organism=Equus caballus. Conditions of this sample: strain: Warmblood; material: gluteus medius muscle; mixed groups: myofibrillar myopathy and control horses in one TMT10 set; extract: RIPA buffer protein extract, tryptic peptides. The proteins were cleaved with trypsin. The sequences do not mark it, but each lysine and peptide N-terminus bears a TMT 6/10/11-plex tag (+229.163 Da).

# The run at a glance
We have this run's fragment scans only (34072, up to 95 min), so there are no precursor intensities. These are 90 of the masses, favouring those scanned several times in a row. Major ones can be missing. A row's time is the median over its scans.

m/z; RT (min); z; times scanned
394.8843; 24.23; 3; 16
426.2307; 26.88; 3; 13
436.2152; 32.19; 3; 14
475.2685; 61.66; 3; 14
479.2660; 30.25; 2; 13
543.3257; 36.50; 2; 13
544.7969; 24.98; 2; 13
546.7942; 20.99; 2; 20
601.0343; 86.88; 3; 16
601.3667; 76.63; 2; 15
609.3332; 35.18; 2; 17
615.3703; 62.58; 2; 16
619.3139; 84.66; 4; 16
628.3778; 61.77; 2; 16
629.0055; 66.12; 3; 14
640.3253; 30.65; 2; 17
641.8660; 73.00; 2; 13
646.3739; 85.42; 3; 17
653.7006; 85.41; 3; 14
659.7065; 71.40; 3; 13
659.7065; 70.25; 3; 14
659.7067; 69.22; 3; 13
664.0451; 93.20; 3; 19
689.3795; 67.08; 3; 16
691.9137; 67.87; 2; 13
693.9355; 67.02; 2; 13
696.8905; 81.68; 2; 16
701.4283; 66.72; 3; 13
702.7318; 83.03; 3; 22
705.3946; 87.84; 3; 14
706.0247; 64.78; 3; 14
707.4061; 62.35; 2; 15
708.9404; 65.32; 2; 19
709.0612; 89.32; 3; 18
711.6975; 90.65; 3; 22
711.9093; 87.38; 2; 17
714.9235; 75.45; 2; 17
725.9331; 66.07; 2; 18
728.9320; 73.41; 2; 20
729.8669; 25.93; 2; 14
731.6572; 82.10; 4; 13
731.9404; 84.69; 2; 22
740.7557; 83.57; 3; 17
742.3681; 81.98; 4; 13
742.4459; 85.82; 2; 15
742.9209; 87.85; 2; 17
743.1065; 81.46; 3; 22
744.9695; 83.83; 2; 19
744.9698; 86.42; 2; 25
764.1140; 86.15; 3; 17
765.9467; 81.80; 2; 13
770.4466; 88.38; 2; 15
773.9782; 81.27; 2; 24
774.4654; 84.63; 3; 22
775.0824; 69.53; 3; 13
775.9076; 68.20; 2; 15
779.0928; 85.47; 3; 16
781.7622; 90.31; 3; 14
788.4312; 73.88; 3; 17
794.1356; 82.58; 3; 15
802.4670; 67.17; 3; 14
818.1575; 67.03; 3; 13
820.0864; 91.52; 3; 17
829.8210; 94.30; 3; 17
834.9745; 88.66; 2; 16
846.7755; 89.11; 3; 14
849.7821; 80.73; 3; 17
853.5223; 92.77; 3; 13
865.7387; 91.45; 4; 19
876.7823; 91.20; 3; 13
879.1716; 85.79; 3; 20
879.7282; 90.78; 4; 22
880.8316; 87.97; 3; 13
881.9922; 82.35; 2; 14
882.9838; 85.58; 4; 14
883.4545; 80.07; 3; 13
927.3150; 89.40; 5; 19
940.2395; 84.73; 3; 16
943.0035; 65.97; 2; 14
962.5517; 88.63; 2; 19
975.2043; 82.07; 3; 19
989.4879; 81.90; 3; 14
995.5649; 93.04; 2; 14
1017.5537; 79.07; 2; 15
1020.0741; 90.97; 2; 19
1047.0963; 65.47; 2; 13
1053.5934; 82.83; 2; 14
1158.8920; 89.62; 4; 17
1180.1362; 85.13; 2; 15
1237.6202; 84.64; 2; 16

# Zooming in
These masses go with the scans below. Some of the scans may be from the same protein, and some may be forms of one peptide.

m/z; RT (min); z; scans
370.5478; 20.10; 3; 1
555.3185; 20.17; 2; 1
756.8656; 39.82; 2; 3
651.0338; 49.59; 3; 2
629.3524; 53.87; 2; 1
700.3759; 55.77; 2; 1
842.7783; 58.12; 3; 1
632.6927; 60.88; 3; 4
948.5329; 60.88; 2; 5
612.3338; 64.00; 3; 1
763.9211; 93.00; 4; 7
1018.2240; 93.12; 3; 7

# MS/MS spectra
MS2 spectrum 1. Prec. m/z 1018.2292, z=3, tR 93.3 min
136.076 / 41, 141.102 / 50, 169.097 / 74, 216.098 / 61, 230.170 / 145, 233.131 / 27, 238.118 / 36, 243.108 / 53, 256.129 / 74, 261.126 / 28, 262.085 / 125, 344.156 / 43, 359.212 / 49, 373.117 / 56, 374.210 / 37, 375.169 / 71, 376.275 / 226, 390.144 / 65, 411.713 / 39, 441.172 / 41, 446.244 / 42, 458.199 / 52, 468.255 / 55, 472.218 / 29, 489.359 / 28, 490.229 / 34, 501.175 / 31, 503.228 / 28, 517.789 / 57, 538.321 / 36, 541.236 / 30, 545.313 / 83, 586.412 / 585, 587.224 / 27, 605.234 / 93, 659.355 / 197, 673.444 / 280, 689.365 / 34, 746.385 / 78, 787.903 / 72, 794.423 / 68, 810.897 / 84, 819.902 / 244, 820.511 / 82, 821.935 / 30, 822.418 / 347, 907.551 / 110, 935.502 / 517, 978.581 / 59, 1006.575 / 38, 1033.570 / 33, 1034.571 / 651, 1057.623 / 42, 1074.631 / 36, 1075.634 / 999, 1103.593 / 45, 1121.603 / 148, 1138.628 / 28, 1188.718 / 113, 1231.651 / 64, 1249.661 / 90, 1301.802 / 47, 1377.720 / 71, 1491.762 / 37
Peptide: ESVNYLVSQQNM(ox)LLIPASFSPLK
Probability: 99%
Interpreted peaks:
- 376.275: y1
- 489.359: y2
- 586.412: y3
- 673.444: y4
- 820.511: y5
- 907.551: y6
- 978.581: y7
- 1075.634: y8
- 538.321: y8^2
- 1188.718: y9
- 1301.802: y10
- 359.212: b1
- 446.244: b2
- 545.313: b3
- 659.355: b4
- 822.418: b5
- 935.502: b6
- 1034.571: b7
- 1121.603: b8
- 1249.661: b9
- 1377.720: b10
- 1491.762: b11
- 1057.623: y8-H2O
- 1103.593: b8-H2O
- 1231.651: b9-H2O
- 794.423: a5
- 1006.575: a7
- 141.102: PA-CO internal
- 169.097: PA internal
- 216.098: SQ internal
- 233.131: M(ox)L-CO internal
- 238.118: PAS-H2O internal
- 243.108: QN internal
- 256.129: PAS internal
- 261.126: M(ox)L internal
- 262.085: NM(ox) internal
- 344.156: SQQ internal
- 374.210: M(ox)LL internal
- 375.169: NM(ox)L internal
- 390.144: QNM(ox) internal
- 458.199: SQQN internal
- 490.229: PASFS internal
- 503.228: QNM(ox)L internal
- 136.076: imm(Y)
- 230.170: tag ion

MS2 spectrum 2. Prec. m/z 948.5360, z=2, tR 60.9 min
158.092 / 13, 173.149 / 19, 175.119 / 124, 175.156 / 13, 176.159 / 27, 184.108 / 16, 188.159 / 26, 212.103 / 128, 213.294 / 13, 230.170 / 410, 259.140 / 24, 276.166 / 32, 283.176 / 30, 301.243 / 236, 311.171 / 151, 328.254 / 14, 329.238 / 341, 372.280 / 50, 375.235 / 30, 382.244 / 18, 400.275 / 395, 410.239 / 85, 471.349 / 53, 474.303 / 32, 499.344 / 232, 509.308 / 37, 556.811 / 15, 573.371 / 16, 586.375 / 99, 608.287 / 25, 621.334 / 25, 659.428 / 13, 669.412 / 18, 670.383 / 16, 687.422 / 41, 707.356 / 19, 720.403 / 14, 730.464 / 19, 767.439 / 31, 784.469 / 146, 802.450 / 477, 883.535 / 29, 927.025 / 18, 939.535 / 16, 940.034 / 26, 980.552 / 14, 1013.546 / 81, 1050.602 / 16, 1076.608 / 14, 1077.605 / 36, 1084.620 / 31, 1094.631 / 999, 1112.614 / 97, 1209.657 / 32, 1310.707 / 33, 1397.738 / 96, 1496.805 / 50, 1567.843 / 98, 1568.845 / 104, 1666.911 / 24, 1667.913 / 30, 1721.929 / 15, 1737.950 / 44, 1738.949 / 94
Peptide: VAVSTDPNVPNVVVTR
Probability: 99%
Interpreted peaks:
- 175.119: y1
- 276.166: y2
- 375.235: y3
- 474.303: y4
- 573.371: y5
- 784.469: y7
- 883.535: y8
- 1094.631: y10
- 1310.707: y12
- 1397.738: y13
- 1496.805: y14
- 1567.843: y15
- 329.238: b1
- 400.275: b2
- 499.344: b3
- 586.375: b4
- 687.422: b5
- 802.450: b6
- 1013.546: b8
- 1112.614: b9
- 1209.657: b10
- 158.092: y1-NH3
- 259.140: y2-NH3
- 670.383: y6-NH3
- 767.439: y7-NH3
- 980.552: y9-NH3
- 1077.605: y10-NH3
- 669.412: b5-H2O
- 301.243: a1
- 372.280: a2
- 471.349: a3
- 659.428: a5
- 1084.620: a9
- 939.535: precursor-H2O^2
- 940.034: precursor-NH3^2
- 184.108: PN-CO internal
- 212.103: PN internal
- 311.171: PNV internal
- 410.239: VPNV internal
- 509.308: PNVVV internal
- 621.334: PNVPNV internal
- 230.170: tag ion
- 1568.845: y15 M+1

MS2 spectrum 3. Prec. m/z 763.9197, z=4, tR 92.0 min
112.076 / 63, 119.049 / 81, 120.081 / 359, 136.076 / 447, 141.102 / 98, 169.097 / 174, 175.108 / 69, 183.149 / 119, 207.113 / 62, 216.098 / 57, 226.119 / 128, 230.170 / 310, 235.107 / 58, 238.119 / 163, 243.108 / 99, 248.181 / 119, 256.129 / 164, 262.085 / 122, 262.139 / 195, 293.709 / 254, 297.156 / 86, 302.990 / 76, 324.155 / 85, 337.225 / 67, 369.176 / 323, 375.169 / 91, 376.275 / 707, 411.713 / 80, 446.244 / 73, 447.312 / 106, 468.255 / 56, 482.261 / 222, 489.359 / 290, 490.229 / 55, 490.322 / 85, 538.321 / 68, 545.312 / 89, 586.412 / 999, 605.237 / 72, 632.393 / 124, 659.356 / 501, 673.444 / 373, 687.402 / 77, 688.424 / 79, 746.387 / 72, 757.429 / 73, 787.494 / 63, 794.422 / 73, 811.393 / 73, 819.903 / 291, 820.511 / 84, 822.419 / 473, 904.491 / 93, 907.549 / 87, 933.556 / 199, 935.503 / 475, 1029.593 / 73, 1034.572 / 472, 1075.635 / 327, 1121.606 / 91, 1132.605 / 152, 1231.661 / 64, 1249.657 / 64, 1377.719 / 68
Same neutral mass as scan 1, at another charge. The peaks in common include that scan's y1, y2, y3, y4, y5, y6, y8 and y8^2.
Peptide: ESVNYLVSQQNM(ox)LLIPASFSPLK
Probability: 99%
Interpreted peaks:
- 376.275: y1
- 489.359: y2
- 586.412: y3
- 293.709: y3^2
- 673.444: y4
- 337.225: y4^2
- 820.511: y5
- 907.549: y6
- 1075.635: y8
- 538.321: y8^2
- 446.244: b2
- 545.312: b3
- 659.356: b4
- 822.419: b5
- 935.503: b6
- 1034.572: b7
- 1121.606: b8
- 1249.657: b9
- 1377.719: b10
- 1231.661: b9-H2O
- 794.422: a5
- 141.102: PA-CO internal
- 169.097: PA internal
- 207.113: SF-CO internal
- 216.098: SQ internal
- 235.107: SF internal
- 238.119: PAS-H2O internal
- 243.108: QN internal
- 256.129: PAS internal
- 262.085: NM(ox) internal
- 375.169: NM(ox)L internal
- 490.229: PASFS internal
- 120.081: imm(F)
- 136.076: imm(Y)
- 230.170: tag ion

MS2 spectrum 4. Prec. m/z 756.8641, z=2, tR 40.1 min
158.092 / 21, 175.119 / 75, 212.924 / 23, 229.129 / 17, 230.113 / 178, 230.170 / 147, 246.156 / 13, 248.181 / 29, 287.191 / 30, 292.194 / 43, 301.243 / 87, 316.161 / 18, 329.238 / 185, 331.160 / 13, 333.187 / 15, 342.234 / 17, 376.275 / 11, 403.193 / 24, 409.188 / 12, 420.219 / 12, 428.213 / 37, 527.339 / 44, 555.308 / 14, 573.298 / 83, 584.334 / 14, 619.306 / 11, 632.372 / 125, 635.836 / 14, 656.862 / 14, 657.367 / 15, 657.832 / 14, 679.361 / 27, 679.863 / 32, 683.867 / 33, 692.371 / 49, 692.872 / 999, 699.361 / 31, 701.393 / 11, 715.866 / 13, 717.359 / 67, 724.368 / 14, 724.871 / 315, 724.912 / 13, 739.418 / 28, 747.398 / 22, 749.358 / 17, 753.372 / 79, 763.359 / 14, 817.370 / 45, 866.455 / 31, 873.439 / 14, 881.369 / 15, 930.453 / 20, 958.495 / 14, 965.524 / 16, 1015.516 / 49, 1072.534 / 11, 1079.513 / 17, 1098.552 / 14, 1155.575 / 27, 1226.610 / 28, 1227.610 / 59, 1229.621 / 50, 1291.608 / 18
Peptide: GM(ox)GGAM(ox)DLVSSAR
Probability: 90%
Interpreted peaks:
- 175.119: y1
- 246.156: y2
- 333.187: y3
- 420.219: y4
- 632.372: y6
- 747.398: y7
- 1079.513: y11
- 287.191: b1
- 619.306: b5
- 881.369: b7
- 158.092: y1-NH3
- 229.129: y2-NH3
- 316.161: y3-NH3
- 403.193: y4-NH3
- 958.495: y10-CH4SO
- 1015.516: y11-CH4SO
- 555.308: b5-CH4SO
- 817.370: b7-CH4SO
- 930.453: b8-CH4SO
- 724.871: precursor-CH4SO^2
- 230.170: tag ion

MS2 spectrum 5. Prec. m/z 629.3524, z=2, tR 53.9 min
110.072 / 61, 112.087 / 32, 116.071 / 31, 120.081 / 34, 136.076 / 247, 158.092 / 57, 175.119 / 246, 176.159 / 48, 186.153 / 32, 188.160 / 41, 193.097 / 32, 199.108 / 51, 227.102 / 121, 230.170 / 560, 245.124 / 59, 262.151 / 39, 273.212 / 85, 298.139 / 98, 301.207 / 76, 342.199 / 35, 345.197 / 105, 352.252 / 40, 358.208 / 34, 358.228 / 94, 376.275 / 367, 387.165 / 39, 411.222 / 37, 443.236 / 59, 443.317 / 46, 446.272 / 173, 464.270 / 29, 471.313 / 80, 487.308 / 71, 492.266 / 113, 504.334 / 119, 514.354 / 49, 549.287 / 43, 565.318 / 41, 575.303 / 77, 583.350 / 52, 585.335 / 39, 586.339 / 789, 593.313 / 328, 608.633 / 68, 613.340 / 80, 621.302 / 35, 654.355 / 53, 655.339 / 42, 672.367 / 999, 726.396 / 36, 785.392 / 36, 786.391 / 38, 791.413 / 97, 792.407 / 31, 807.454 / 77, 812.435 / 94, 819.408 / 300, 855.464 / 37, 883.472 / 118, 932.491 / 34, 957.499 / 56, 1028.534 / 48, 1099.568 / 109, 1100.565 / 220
Peptide: AGLDPEALSR
Probability: 99%
Interpreted peaks:
- 175.119: y1
- 262.151: y2
- 446.272: y4
- 672.367: y6
- 957.499: y9
- 301.207: b1
- 358.228: b2
- 471.313: b3
- 586.339: b4
- 812.435: b6
- 883.472: b7
- 158.092: y1-NH3
- 245.124: y2-NH3
- 358.208: y3-NH3
- 654.355: y6-H2O
- 655.339: y6-NH3
- 273.212: a1
- 443.317: a3
- 199.108: PE-CO internal
- 227.102: PE internal
- 298.139: PEA internal
- 411.222: PEAL internal
- 112.087: imm(R-NH3)
- 230.170: tag ion

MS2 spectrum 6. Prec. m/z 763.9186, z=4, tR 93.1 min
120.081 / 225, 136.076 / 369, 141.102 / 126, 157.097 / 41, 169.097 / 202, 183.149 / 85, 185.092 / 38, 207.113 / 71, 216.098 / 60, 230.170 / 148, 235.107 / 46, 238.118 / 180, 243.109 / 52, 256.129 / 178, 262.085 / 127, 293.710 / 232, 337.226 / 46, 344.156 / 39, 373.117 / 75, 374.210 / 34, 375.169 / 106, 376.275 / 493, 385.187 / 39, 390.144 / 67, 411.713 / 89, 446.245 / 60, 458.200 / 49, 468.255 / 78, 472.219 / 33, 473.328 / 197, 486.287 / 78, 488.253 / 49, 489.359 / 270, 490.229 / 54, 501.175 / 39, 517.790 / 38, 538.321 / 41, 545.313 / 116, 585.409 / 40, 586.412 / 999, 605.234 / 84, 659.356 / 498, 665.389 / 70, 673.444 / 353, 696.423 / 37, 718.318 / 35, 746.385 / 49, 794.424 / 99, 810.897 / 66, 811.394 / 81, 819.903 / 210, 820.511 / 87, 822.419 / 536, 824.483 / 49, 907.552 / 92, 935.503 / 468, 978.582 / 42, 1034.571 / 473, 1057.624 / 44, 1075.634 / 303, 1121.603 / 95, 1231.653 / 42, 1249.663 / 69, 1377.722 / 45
The same precursor as scan 3. The peaks in common include that scan's y3, y3^2, y4, y4^2, y5, y6, y8 and y8^2.
Peptide: ESVNYLVSQQNM(ox)LLIPASFSPLK
Probability: 99%
Interpreted peaks:
- 376.275: y1
- 489.359: y2
- 586.412: y3
- 293.710: y3^2
- 673.444: y4
- 337.226: y4^2
- 820.511: y5
- 907.552: y6
- 978.582: y7
- 1075.634: y8
- 538.321: y8^2
- 446.245: b2
- 545.313: b3
- 659.356: b4
- 822.419: b5
- 935.503: b6
- 1034.571: b7
- 1121.603: b8
- 1249.663: b9
- 1377.722: b10
- 1057.624: y8-H2O
- 1231.653: b9-H2O
- 794.424: a5
- 141.102: PA-CO internal
- 157.097: SP-CO internal
- 169.097: PA internal
- 185.092: SP internal
- 207.113: SF-CO internal
- 216.098: SQ internal
- 235.107: SF internal
- 238.118: PAS-H2O internal
- 243.109: QN internal
- 256.129: PAS internal
- 262.085: NM(ox) internal
- 344.156: SQQ internal
- 374.210: M(ox)LL internal
- 375.169: NM(ox)L internal
- 390.144: QNM(ox) internal
- 458.200: SQQN internal
- 488.253: NM(ox)LL internal
- 490.229: PASFS internal
- 120.081: imm(F)
- 136.076: imm(Y)
- 230.170: tag ion

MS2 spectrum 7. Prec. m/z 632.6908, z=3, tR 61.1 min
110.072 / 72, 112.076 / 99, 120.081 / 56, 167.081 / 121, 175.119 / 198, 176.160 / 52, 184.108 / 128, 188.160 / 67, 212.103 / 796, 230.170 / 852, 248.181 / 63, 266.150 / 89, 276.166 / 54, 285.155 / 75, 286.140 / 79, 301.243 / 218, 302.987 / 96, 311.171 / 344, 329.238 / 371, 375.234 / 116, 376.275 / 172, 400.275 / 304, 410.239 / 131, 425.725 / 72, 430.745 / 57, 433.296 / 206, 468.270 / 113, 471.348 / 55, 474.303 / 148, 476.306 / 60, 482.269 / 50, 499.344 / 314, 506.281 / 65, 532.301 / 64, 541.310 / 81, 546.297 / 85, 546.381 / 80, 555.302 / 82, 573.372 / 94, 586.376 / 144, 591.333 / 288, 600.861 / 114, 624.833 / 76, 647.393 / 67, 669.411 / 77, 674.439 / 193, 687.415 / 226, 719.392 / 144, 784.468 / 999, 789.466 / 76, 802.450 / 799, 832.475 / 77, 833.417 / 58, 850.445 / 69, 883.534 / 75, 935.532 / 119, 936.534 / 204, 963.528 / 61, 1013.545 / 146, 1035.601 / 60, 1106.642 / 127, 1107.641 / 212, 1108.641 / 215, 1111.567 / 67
Same neutral mass as scan 2, in a different charge state and at about the same time. Recurring here: scan 2's b8, y1, y2, y3, y4, y5, y7 and y8.
Peptide: VAVSTDPNVPNVVVTR
Probability: 99%
Interpreted peaks:
- 175.119: y1
- 276.166: y2
- 375.234: y3
- 474.303: y4
- 573.372: y5
- 784.468: y7
- 883.534: y8
- 329.238: b1
- 400.275: b2
- 499.344: b3
- 586.376: b4
- 802.450: b6
- 1013.545: b8
- 669.411: b5-H2O
- 301.243: a1
- 471.348: a3
- 311.171: PNV internal
- 410.239: VPNV internal
- 230.170: tag ion
Another precursor seems to contribute: VFDQIGK, charge 2, m/z 632.88; its peaks: y1 376.275, y2 433.296, b2 476.306, y3 546.381, b3 591.333, y4 674.439, b4 719.392, y5 789.466, b5 832.475, y6 936.534

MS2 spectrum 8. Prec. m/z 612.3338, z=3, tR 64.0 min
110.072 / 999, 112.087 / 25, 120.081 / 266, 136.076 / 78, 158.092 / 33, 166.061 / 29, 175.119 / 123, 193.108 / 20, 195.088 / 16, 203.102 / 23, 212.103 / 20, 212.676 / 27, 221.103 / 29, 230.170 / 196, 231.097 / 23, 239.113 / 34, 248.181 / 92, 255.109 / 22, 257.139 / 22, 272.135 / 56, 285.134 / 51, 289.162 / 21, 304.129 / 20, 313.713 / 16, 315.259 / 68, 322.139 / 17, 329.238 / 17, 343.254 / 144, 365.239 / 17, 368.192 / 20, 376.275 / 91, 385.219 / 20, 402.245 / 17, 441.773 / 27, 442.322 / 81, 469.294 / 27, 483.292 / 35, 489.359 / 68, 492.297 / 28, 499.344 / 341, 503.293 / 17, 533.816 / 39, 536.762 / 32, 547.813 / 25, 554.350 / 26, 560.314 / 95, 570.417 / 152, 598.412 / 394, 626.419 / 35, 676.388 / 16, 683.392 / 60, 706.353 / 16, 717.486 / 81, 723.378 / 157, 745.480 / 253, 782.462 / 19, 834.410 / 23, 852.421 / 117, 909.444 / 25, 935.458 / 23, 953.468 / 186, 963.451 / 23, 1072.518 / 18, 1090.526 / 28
Peptide: LVGVFHTEYGTLNR
Probability: 99%
Interpreted peaks:
- 175.119: y1
- 289.162: y2
- 402.245: y3
- 503.293: y4
- 560.314: y5
- 723.378: y6
- 852.421: y7
- 953.468: y8
- 1090.526: y9
- 343.254: b1
- 442.322: b2
- 499.344: b3
- 598.412: b4
- 745.480: b5
- 441.773: b6^2
- 492.297: b7^2
- 158.092: y1-NH3
- 272.135: y2-NH3
- 385.219: y3-NH3
- 706.353: y6-NH3
- 834.410: y7-H2O
- 935.458: y8-H2O
- 1072.518: y9-H2O
- 536.762: y9-H2O^2
- 483.292: b7-H2O^2
- 547.813: b8-H2O^2
- 315.259: a1
- 570.417: a4
- 717.486: a5
- 203.102: TE-CO internal
- 221.103: HT-H2O internal
- 231.097: TE internal
- 239.113: HT internal
- 257.139: FH-CO internal
- 285.134: FH internal
- 304.129: YGT-H2O internal
- 322.139: YGT internal
- 110.072: imm(H)
- 112.087: imm(R-NH3)
- 120.081: imm(F)
- 136.076: imm(Y)
- 230.170: tag ion
Another precursor seems to contribute: LPNEVSTLQHLK, charge 3, m/z 613.03; its peaks: y1 376.275, y2 489.359, b3 554.350, y3 626.419, b4 683.392, b5 782.462

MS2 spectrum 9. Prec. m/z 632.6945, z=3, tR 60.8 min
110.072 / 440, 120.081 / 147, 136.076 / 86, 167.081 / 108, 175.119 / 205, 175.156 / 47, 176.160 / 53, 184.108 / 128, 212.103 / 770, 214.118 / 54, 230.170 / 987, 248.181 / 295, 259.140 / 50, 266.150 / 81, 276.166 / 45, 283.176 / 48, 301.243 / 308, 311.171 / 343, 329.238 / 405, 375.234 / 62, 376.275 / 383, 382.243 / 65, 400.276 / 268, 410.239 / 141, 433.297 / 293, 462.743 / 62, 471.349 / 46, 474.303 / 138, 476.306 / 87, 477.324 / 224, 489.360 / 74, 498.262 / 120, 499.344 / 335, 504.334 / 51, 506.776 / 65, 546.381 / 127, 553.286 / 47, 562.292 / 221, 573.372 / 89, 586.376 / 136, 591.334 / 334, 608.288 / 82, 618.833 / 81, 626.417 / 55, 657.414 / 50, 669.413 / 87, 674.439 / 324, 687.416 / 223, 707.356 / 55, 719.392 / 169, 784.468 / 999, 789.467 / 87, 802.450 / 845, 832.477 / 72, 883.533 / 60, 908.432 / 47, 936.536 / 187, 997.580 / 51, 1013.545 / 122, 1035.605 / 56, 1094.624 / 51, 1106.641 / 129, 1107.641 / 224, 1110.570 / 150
The same neutral mass as scan 2, in a different charge state and at about the same time. The peaks in common include scan 2's y1, y2, y3, y4, y5, y7, y8 and y10.
Peptide: VAVSTDPNVPNVVVTR
Probability: 99%
Interpreted peaks:
- 175.119: y1
- 276.166: y2
- 375.234: y3
- 474.303: y4
- 573.372: y5
- 784.468: y7
- 883.533: y8
- 997.580: y9
- 1094.624: y10
- 329.238: b1
- 400.276: b2
- 499.344: b3
- 586.376: b4
- 802.450: b6
- 1013.545: b8
- 259.140: y2-NH3
- 669.413: b5-H2O
- 301.243: a1
- 471.349: a3
- 311.171: PNV internal
- 410.239: VPNV internal
- 230.170: tag ion
Another precursor seems to contribute: VFDQIGK, charge 2, m/z 632.88; its peaks: y1 376.275, y2 433.297, b2 476.306, y3 546.381, b3 591.334, y4 674.439, b4 719.392, y5 789.467, b5 832.477, y6 936.536

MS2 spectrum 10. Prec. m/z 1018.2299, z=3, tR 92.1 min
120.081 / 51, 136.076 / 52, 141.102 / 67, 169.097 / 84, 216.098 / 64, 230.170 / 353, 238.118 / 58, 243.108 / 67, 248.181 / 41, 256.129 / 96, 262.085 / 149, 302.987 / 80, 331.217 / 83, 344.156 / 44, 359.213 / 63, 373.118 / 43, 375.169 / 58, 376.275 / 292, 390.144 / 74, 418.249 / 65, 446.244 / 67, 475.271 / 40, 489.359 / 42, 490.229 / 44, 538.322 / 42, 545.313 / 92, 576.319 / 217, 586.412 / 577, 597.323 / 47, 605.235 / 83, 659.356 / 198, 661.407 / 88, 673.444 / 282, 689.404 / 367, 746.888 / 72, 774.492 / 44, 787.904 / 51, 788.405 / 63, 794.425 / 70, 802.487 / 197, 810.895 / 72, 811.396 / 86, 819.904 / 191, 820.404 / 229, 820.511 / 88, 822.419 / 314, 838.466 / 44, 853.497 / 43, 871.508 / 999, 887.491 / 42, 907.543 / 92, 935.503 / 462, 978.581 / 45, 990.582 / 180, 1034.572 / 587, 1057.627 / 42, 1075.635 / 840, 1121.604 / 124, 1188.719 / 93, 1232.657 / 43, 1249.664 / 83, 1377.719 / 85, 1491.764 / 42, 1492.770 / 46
Same precursor as scan 1. The peaks in common include scan 1's y3, y4, y5, y6, y7, y8, y8^2 and y9.
Peptide: ESVNYLVSQQNM(ox)LLIPASFSPLK
Probability: 99%
Interpreted peaks:
- 376.275: y1
- 489.359: y2
- 586.412: y3
- 673.444: y4
- 820.511: y5
- 907.543: y6
- 978.581: y7
- 1075.635: y8
- 538.322: y8^2
- 1188.719: y9
- 359.213: b1
- 446.244: b2
- 545.313: b3
- 659.356: b4
- 822.419: b5
- 935.503: b6
- 1034.572: b7
- 1121.604: b8
- 1249.664: b9
- 1377.719: b10
- 1491.764: b11
- 1057.627: y8-H2O
- 331.217: a1
- 418.249: a2
- 794.425: a5
- 141.102: PA-CO internal
- 169.097: PA internal
- 216.098: SQ internal
- 238.118: PAS-H2O internal
- 243.108: QN internal
- 256.129: PAS internal
- 262.085: NM(ox) internal
- 344.156: SQQ internal
- 375.169: NM(ox)L internal
- 390.144: QNM(ox) internal
- 490.229: PASFS internal
- 120.081: imm(F)
- 136.076: imm(Y)
- 230.170: tag ion
- 1492.770: b11 M+1

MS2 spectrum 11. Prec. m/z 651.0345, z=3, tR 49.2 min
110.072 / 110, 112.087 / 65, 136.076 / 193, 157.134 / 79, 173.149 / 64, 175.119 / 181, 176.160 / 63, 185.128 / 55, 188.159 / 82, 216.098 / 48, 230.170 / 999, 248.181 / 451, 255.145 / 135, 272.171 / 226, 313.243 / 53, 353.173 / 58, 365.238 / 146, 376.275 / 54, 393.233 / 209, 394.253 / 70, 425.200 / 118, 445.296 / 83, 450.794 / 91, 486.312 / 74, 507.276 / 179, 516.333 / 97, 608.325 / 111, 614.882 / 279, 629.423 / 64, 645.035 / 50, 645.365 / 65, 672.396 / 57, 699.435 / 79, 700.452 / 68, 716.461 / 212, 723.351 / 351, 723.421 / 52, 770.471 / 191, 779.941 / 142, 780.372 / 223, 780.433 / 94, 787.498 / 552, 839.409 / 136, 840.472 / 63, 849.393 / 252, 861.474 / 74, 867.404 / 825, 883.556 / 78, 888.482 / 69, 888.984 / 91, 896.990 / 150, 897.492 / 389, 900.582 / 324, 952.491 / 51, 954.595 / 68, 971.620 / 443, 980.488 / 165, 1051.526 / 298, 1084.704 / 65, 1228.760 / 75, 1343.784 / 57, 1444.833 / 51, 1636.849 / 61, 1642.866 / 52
Peptide: YNTDGSIAIASKPR
Probability: 99%
Interpreted peaks:
- 175.119: y1
- 272.171: y2
- 716.461: y4
- 787.498: y5
- 394.253: y5^2
- 900.582: y6
- 450.794: y6^2
- 971.620: y7
- 486.312: y7^2
- 1084.704: y8
- 1228.760: y10
- 614.882: y10^2
- 1343.784: y11
- 672.396: y11^2
- 1444.833: y12
- 779.941: y13^2
- 393.233: b1
- 507.276: b2
- 608.325: b3
- 723.351: b4
- 780.372: b5
- 867.404: b6
- 980.488: b7
- 1051.526: b8
- 840.472: b12^2
- 255.145: y2-NH3
- 699.435: y4-NH3
- 770.471: y5-NH3
- 883.556: y6-NH3
- 954.595: y7-NH3
- 849.393: b6-H2O
- 365.238: a1
- 839.409: a6
- 952.491: a7
- 645.035: precursor-H2O^3
- 645.365: precursor-NH3^3
- 157.134: IA-CO internal
- 185.128: IA internal
- 216.098: NT internal
- 445.296: SK internal
- 516.333: ASK internal
- 629.423: IASK internal
- 112.087: imm(R-NH3)
- 136.076: imm(Y)
- 230.170: tag ion

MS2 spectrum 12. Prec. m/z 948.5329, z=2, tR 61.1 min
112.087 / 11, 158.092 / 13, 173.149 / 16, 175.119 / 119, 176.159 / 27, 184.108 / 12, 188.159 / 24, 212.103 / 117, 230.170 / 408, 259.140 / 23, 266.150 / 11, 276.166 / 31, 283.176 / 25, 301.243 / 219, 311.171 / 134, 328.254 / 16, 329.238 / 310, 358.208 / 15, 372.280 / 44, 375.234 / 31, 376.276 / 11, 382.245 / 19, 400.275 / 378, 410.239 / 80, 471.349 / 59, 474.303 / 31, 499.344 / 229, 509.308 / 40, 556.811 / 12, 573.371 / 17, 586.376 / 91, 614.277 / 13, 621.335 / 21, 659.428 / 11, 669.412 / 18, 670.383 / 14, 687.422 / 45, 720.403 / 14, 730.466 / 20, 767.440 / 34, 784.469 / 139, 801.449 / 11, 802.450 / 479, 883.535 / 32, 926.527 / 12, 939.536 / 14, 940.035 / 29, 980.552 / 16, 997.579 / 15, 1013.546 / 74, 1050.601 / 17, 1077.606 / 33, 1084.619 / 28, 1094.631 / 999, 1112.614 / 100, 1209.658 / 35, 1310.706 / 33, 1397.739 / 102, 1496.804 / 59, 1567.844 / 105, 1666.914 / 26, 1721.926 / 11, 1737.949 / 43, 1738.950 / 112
The same neutral mass as scan 7, in a different charge state and at about the same time. Shared peaks include that scan's b8, y1, y2, y3, y4, y5, y7 and y8.
Peptide: VAVSTDPNVPNVVVTR
Probability: 99%
Interpreted peaks:
- 175.119: y1
- 276.166: y2
- 375.234: y3
- 474.303: y4
- 573.371: y5
- 784.469: y7
- 883.535: y8
- 997.579: y9
- 1094.631: y10
- 1310.706: y12
- 1397.739: y13
- 1496.804: y14
- 1567.844: y15
- 329.238: b1
- 400.275: b2
- 499.344: b3
- 586.376: b4
- 687.422: b5
- 802.450: b6
- 1013.546: b8
- 1112.614: b9
- 1209.658: b10
- 158.092: y1-NH3
- 259.140: y2-NH3
- 358.208: y3-NH3
- 670.383: y6-NH3
- 767.440: y7-NH3
- 980.552: y9-NH3
- 1077.606: y10-NH3
- 669.412: b5-H2O
- 301.243: a1
- 372.280: a2
- 471.349: a3
- 659.428: a5
- 1084.619: a9
- 939.536: precursor-H2O^2
- 940.035: precursor-NH3^2
- 184.108: PN-CO internal
- 212.103: PN internal
- 311.171: PNV internal
- 410.239: VPNV internal
- 509.308: PNVVV internal
- 621.335: PNVPNV internal
- 112.087: imm(R-NH3)
- 230.170: tag ion

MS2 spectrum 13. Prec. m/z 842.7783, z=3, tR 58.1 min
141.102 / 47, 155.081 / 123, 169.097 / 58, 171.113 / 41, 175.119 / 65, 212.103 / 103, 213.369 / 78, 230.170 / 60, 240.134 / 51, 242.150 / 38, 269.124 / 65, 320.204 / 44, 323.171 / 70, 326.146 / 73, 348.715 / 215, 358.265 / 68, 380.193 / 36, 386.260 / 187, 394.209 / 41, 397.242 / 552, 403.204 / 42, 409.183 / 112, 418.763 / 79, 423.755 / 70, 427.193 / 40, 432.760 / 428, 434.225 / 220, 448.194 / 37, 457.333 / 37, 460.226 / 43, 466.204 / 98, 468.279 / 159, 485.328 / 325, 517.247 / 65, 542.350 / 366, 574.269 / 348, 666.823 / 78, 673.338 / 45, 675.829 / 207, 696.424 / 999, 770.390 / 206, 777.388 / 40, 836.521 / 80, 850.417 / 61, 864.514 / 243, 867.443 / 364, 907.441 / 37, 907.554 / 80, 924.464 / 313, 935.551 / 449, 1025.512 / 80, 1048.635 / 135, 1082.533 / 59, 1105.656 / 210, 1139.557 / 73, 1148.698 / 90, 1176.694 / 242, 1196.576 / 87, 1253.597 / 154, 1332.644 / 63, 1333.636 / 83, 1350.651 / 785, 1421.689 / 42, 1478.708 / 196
Peptide: GVVGPGPAAIGAPGGGGTGPPVGGGGGGGR
Probability: 99%
Interpreted peaks:
- 175.119: y1
- 403.204: y5
- 460.226: y6
- 517.247: y7
- 574.269: y8
- 673.338: y9
- 770.390: y10
- 867.443: y11
- 434.225: y11^2
- 924.464: y12
- 1025.512: y13
- 1082.533: y14
- 1139.557: y15
- 1196.576: y16
- 1253.597: y17
- 1350.651: y18
- 675.829: y18^2
- 1421.689: y19
- 1478.708: y20
- 386.260: b2
- 485.328: b3
- 542.350: b4
- 696.424: b6
- 864.514: b8
- 935.551: b9
- 1048.635: b10
- 1105.656: b11
- 1176.694: b12
- 850.417: y11-NH3
- 907.441: y12-NH3
- 1332.644: y18-H2O
- 1333.636: y18-NH3
- 666.823: y18-H2O^2
- 358.265: a2
- 457.333: a3
- 836.521: a8
- 907.554: a9
- 1148.698: a12
- 141.102: PA-CO internal
- 155.081: GP internal
- 169.097: PA internal
- 171.113: IG internal
- 212.103: GPG internal
- 240.134: PAA internal
- 242.150: AIG internal
- 269.124: PGGG internal
- 323.171: PGPA internal
- 326.146: PGGGG internal
- 394.209: PGPAA internal
- 427.193: PGGGGT internal
- 230.170: tag ion

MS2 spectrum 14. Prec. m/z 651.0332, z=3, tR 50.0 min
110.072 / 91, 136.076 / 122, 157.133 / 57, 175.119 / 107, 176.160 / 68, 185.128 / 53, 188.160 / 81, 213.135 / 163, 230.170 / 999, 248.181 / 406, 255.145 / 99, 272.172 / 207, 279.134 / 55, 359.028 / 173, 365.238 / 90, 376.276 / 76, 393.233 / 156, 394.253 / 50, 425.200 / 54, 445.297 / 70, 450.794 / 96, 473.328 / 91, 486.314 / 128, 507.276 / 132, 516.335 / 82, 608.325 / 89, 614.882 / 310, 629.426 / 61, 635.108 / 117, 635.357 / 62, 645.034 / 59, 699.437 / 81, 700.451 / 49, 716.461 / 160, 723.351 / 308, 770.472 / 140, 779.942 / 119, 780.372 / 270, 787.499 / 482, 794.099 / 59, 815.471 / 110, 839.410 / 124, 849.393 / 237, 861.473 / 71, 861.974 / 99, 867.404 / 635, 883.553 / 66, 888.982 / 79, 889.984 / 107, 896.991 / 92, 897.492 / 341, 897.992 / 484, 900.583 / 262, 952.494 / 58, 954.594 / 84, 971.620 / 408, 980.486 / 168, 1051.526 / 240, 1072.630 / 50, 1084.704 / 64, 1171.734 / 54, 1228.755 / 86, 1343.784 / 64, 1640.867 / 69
The same precursor as scan 11. Recurring here: that scan's y6^2, y7, y7^2, y8, y10, y10^2, y11 and y13^2.
Peptide: YNTDGSIAIASKPR
Probability: 99%
Interpreted peaks:
- 175.119: y1
- 272.172: y2
- 629.426: y3
- 716.461: y4
- 787.499: y5
- 394.253: y5^2
- 900.583: y6
- 450.794: y6^2
- 971.620: y7
- 486.314: y7^2
- 1084.704: y8
- 1171.734: y9
- 1228.755: y10
- 614.882: y10^2
- 1343.784: y11
- 779.942: y13^2
- 393.233: b1
- 507.276: b2
- 608.325: b3
- 723.351: b4
- 780.372: b5
- 867.404: b6
- 980.486: b7
- 1051.526: b8
- 255.145: y2-NH3
- 699.437: y4-NH3
- 770.472: y5-NH3
- 883.553: y6-NH3
- 954.594: y7-NH3
- 849.393: b6-H2O
- 365.238: a1
- 839.410: a6
- 952.494: a7
- 645.034: precursor-H2O^3
- 157.133: IA-CO internal
- 185.128: IA internal
- 445.297: SK internal
- 516.335: ASK internal
- 136.076: imm(Y)
- 230.170: tag ion

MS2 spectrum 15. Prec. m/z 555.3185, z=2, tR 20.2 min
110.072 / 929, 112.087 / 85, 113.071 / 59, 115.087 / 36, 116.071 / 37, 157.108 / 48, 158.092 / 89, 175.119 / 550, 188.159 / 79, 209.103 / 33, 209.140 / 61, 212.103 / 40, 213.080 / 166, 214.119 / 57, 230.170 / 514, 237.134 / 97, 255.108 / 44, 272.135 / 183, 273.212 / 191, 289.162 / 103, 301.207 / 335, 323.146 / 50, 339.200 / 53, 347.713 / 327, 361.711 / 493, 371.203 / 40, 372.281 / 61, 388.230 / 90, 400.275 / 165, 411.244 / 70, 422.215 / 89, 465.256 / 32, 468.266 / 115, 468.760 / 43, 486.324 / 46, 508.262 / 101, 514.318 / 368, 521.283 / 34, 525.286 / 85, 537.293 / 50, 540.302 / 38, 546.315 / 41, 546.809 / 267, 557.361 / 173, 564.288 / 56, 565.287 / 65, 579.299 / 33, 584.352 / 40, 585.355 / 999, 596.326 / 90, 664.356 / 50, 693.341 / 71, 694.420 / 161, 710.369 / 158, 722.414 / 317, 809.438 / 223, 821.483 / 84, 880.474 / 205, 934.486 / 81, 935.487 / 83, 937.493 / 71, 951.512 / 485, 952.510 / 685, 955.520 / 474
Peptide: AVNAHVNR
Probability: 99%
Interpreted peaks:
- 175.119: y1
- 289.162: y2
- 388.230: y3
- 525.286: y4
- 596.326: y5
- 710.369: y6
- 809.438: y7
- 301.207: b1
- 400.275: b2
- 514.318: b3
- 585.355: b4
- 722.414: b5
- 361.711: b5^2
- 821.483: b6
- 411.244: b6^2
- 468.266: b7^2
- 157.108: y1-H2O
- 158.092: y1-NH3
- 272.135: y2-NH3
- 371.203: y3-NH3
- 508.262: y4-NH3
- 579.299: y5-NH3
- 693.341: y6-NH3
- 273.212: a1
- 372.281: a2
- 486.324: a3
- 557.361: a4
- 694.420: a5
- 546.315: precursor-H2O^2
- 546.809: precursor-NH3^2
- 209.103: AH internal
- 209.140: HV-CO internal
- 214.119: VN internal
- 237.134: HV internal
- 323.146: NAH internal
- 422.215: VNAH internal
- 110.072: imm(H)
- 112.087: imm(R-NH3)
- 230.170: tag ion

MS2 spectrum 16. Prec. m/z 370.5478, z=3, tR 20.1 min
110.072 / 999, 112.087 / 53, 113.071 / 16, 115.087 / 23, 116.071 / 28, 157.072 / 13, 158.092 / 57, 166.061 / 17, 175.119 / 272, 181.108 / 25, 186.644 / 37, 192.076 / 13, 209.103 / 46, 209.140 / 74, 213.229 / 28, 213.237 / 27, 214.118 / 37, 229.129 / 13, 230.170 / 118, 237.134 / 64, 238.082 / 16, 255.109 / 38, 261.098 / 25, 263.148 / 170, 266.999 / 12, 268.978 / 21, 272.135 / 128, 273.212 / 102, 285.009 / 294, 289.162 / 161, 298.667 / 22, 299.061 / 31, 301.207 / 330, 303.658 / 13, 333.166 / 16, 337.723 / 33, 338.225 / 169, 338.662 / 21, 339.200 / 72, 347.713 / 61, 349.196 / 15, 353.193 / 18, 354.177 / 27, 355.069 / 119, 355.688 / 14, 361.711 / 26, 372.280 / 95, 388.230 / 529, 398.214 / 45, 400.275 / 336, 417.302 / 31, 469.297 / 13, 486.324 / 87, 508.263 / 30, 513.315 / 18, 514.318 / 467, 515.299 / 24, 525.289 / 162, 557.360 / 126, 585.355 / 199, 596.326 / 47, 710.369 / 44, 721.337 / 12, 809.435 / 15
Same neutral mass as scan 15, in a different charge state and at about the same time. The peaks in common include scan 15's b5^2, y1, y2, y3, y4, y5, y6 and y7.
Peptide: AVNAHVNR
Probability: 99%
Interpreted peaks:
- 175.119: y1
- 289.162: y2
- 388.230: y3
- 525.289: y4
- 263.148: y4^2
- 596.326: y5
- 298.667: y5^2
- 710.369: y6
- 355.688: y6^2
- 809.435: y7
- 301.207: b1
- 400.275: b2
- 514.318: b3
- 585.355: b4
- 361.711: b5^2
- 158.092: y1-NH3
- 272.135: y2-NH3
- 508.263: y4-NH3
- 273.212: a1
- 372.280: a2
- 486.324: a3
- 557.360: a4
- 181.108: AH-CO internal
- 209.103: AH internal
- 209.140: HV-CO internal
- 214.118: VN internal
- 237.134: HV internal
- 110.072: imm(H)
- 112.087: imm(R-NH3)
- 230.170: tag ion

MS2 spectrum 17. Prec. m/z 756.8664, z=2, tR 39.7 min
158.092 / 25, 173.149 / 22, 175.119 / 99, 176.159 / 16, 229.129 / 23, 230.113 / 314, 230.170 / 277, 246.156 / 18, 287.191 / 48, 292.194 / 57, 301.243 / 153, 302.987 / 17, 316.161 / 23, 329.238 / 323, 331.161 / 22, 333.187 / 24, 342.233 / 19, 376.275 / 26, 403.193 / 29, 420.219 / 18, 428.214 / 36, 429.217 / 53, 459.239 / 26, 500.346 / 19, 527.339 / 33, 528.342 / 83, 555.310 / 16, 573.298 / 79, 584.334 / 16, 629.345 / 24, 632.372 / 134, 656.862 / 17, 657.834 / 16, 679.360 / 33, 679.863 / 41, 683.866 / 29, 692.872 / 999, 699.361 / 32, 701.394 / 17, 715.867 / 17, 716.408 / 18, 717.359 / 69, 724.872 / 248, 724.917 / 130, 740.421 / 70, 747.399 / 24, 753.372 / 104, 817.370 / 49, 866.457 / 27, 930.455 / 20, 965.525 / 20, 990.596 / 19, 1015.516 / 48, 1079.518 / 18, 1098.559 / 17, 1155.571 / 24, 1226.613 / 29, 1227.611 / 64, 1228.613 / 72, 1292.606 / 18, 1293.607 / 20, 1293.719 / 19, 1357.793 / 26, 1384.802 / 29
Same precursor as scan 4 and at about the same time. The peaks in common include that scan's b1, y1, y2, y3, y4, y6, y7 and y11.
Peptide: GM(ox)GGAM(ox)DLVSSAR
Probability: 90%
Interpreted peaks:
- 175.119: y1
- 246.156: y2
- 333.187: y3
- 420.219: y4
- 632.372: y6
- 747.399: y7
- 1079.518: y11
- 287.191: b1
- 158.092: y1-NH3
- 229.129: y2-NH3
- 316.161: y3-NH3
- 403.193: y4-NH3
- 1015.516: y11-CH4SO
- 555.310: b5-CH4SO
- 817.370: b7-CH4SO
- 930.455: b8-CH4SO
- 724.872: precursor-CH4SO^2
- 230.170: tag ion

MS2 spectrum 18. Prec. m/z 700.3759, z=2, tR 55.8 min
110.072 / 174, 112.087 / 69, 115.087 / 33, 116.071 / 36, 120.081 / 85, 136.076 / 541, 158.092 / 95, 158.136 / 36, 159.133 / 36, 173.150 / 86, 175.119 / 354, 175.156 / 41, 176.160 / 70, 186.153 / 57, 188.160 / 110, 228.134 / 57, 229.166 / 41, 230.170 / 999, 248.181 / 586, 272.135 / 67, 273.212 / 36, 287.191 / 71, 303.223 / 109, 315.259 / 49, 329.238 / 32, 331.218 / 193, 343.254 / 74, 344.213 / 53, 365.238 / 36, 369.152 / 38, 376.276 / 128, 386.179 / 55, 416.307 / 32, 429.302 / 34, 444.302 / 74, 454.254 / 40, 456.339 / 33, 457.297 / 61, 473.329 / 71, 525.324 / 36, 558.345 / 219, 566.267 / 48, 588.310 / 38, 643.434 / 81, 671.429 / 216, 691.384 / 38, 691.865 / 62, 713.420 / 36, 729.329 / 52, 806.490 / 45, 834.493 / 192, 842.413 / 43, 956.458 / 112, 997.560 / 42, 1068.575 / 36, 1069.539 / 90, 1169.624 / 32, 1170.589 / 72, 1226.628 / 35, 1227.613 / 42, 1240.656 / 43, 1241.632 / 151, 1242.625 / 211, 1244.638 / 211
Peptide: TINLYYNNR
Probability: 99%
Interpreted peaks:
- 175.119: y1
- 566.267: y4
- 729.329: y5
- 842.413: y6
- 956.458: y7
- 1069.539: y8
- 331.218: b1
- 444.302: b2
- 558.345: b3
- 671.429: b4
- 834.493: b5
- 997.560: b6
- 158.092: y1-NH3
- 272.135: y2-NH3
- 386.179: y3-NH3
- 303.223: a1
- 416.307: a2
- 643.434: a4
- 691.865: precursor-NH3^2
- 112.087: imm(R-NH3)
- 136.076: imm(Y)
- 230.170: tag ion

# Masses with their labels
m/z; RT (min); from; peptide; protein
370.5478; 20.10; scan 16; AVNAHVNR; NIPSNAP3A
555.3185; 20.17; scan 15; AVNAHVNR; NIPSNAP3A
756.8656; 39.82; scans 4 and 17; GM(ox)GGAM(ox)DLVSSAR; OXCT1
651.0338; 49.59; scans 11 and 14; YNTDGSIAIASKPR; OXCT1
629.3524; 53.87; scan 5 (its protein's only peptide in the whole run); AGLDPEALSR; RGN (rests on one peptide)
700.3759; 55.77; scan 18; TINLYYNNR; UBR4
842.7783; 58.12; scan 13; GVVGPGPAAIGAPGGGGTGPPVGGGGGGGR; OSBP
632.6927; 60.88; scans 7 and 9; VAVSTDPNVPNVVVTR; ARHGDIA
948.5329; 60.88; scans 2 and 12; VAVSTDPNVPNVVVTR; ARHGDIA
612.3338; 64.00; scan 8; LVGVFHTEYGTLNR; NIPSNAP3A
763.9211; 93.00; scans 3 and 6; ESVNYLVSQQNM(ox)LLIPASFSPLK; NIPSNAP3A
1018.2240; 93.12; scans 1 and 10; ESVNYLVSQQNM(ox)LLIPASFSPLK; NIPSNAP3A

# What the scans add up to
- Scans 1, 3, 6, 8, 10, 15 and 16: 3 peptides of Nipsnap homolog 3B (NIPSNAP3A, A0A9L0T788). These scans cover residues 148-155, 160-173 and 205-227 of its 227 residues.
- Scans 4, 11, 14 and 17: 2 peptides of 3-oxoacid CoA-transferase (OXCT1, A0A3Q2H1B7). These scans cover residues 293-306 and 541-553 of its 639 residues.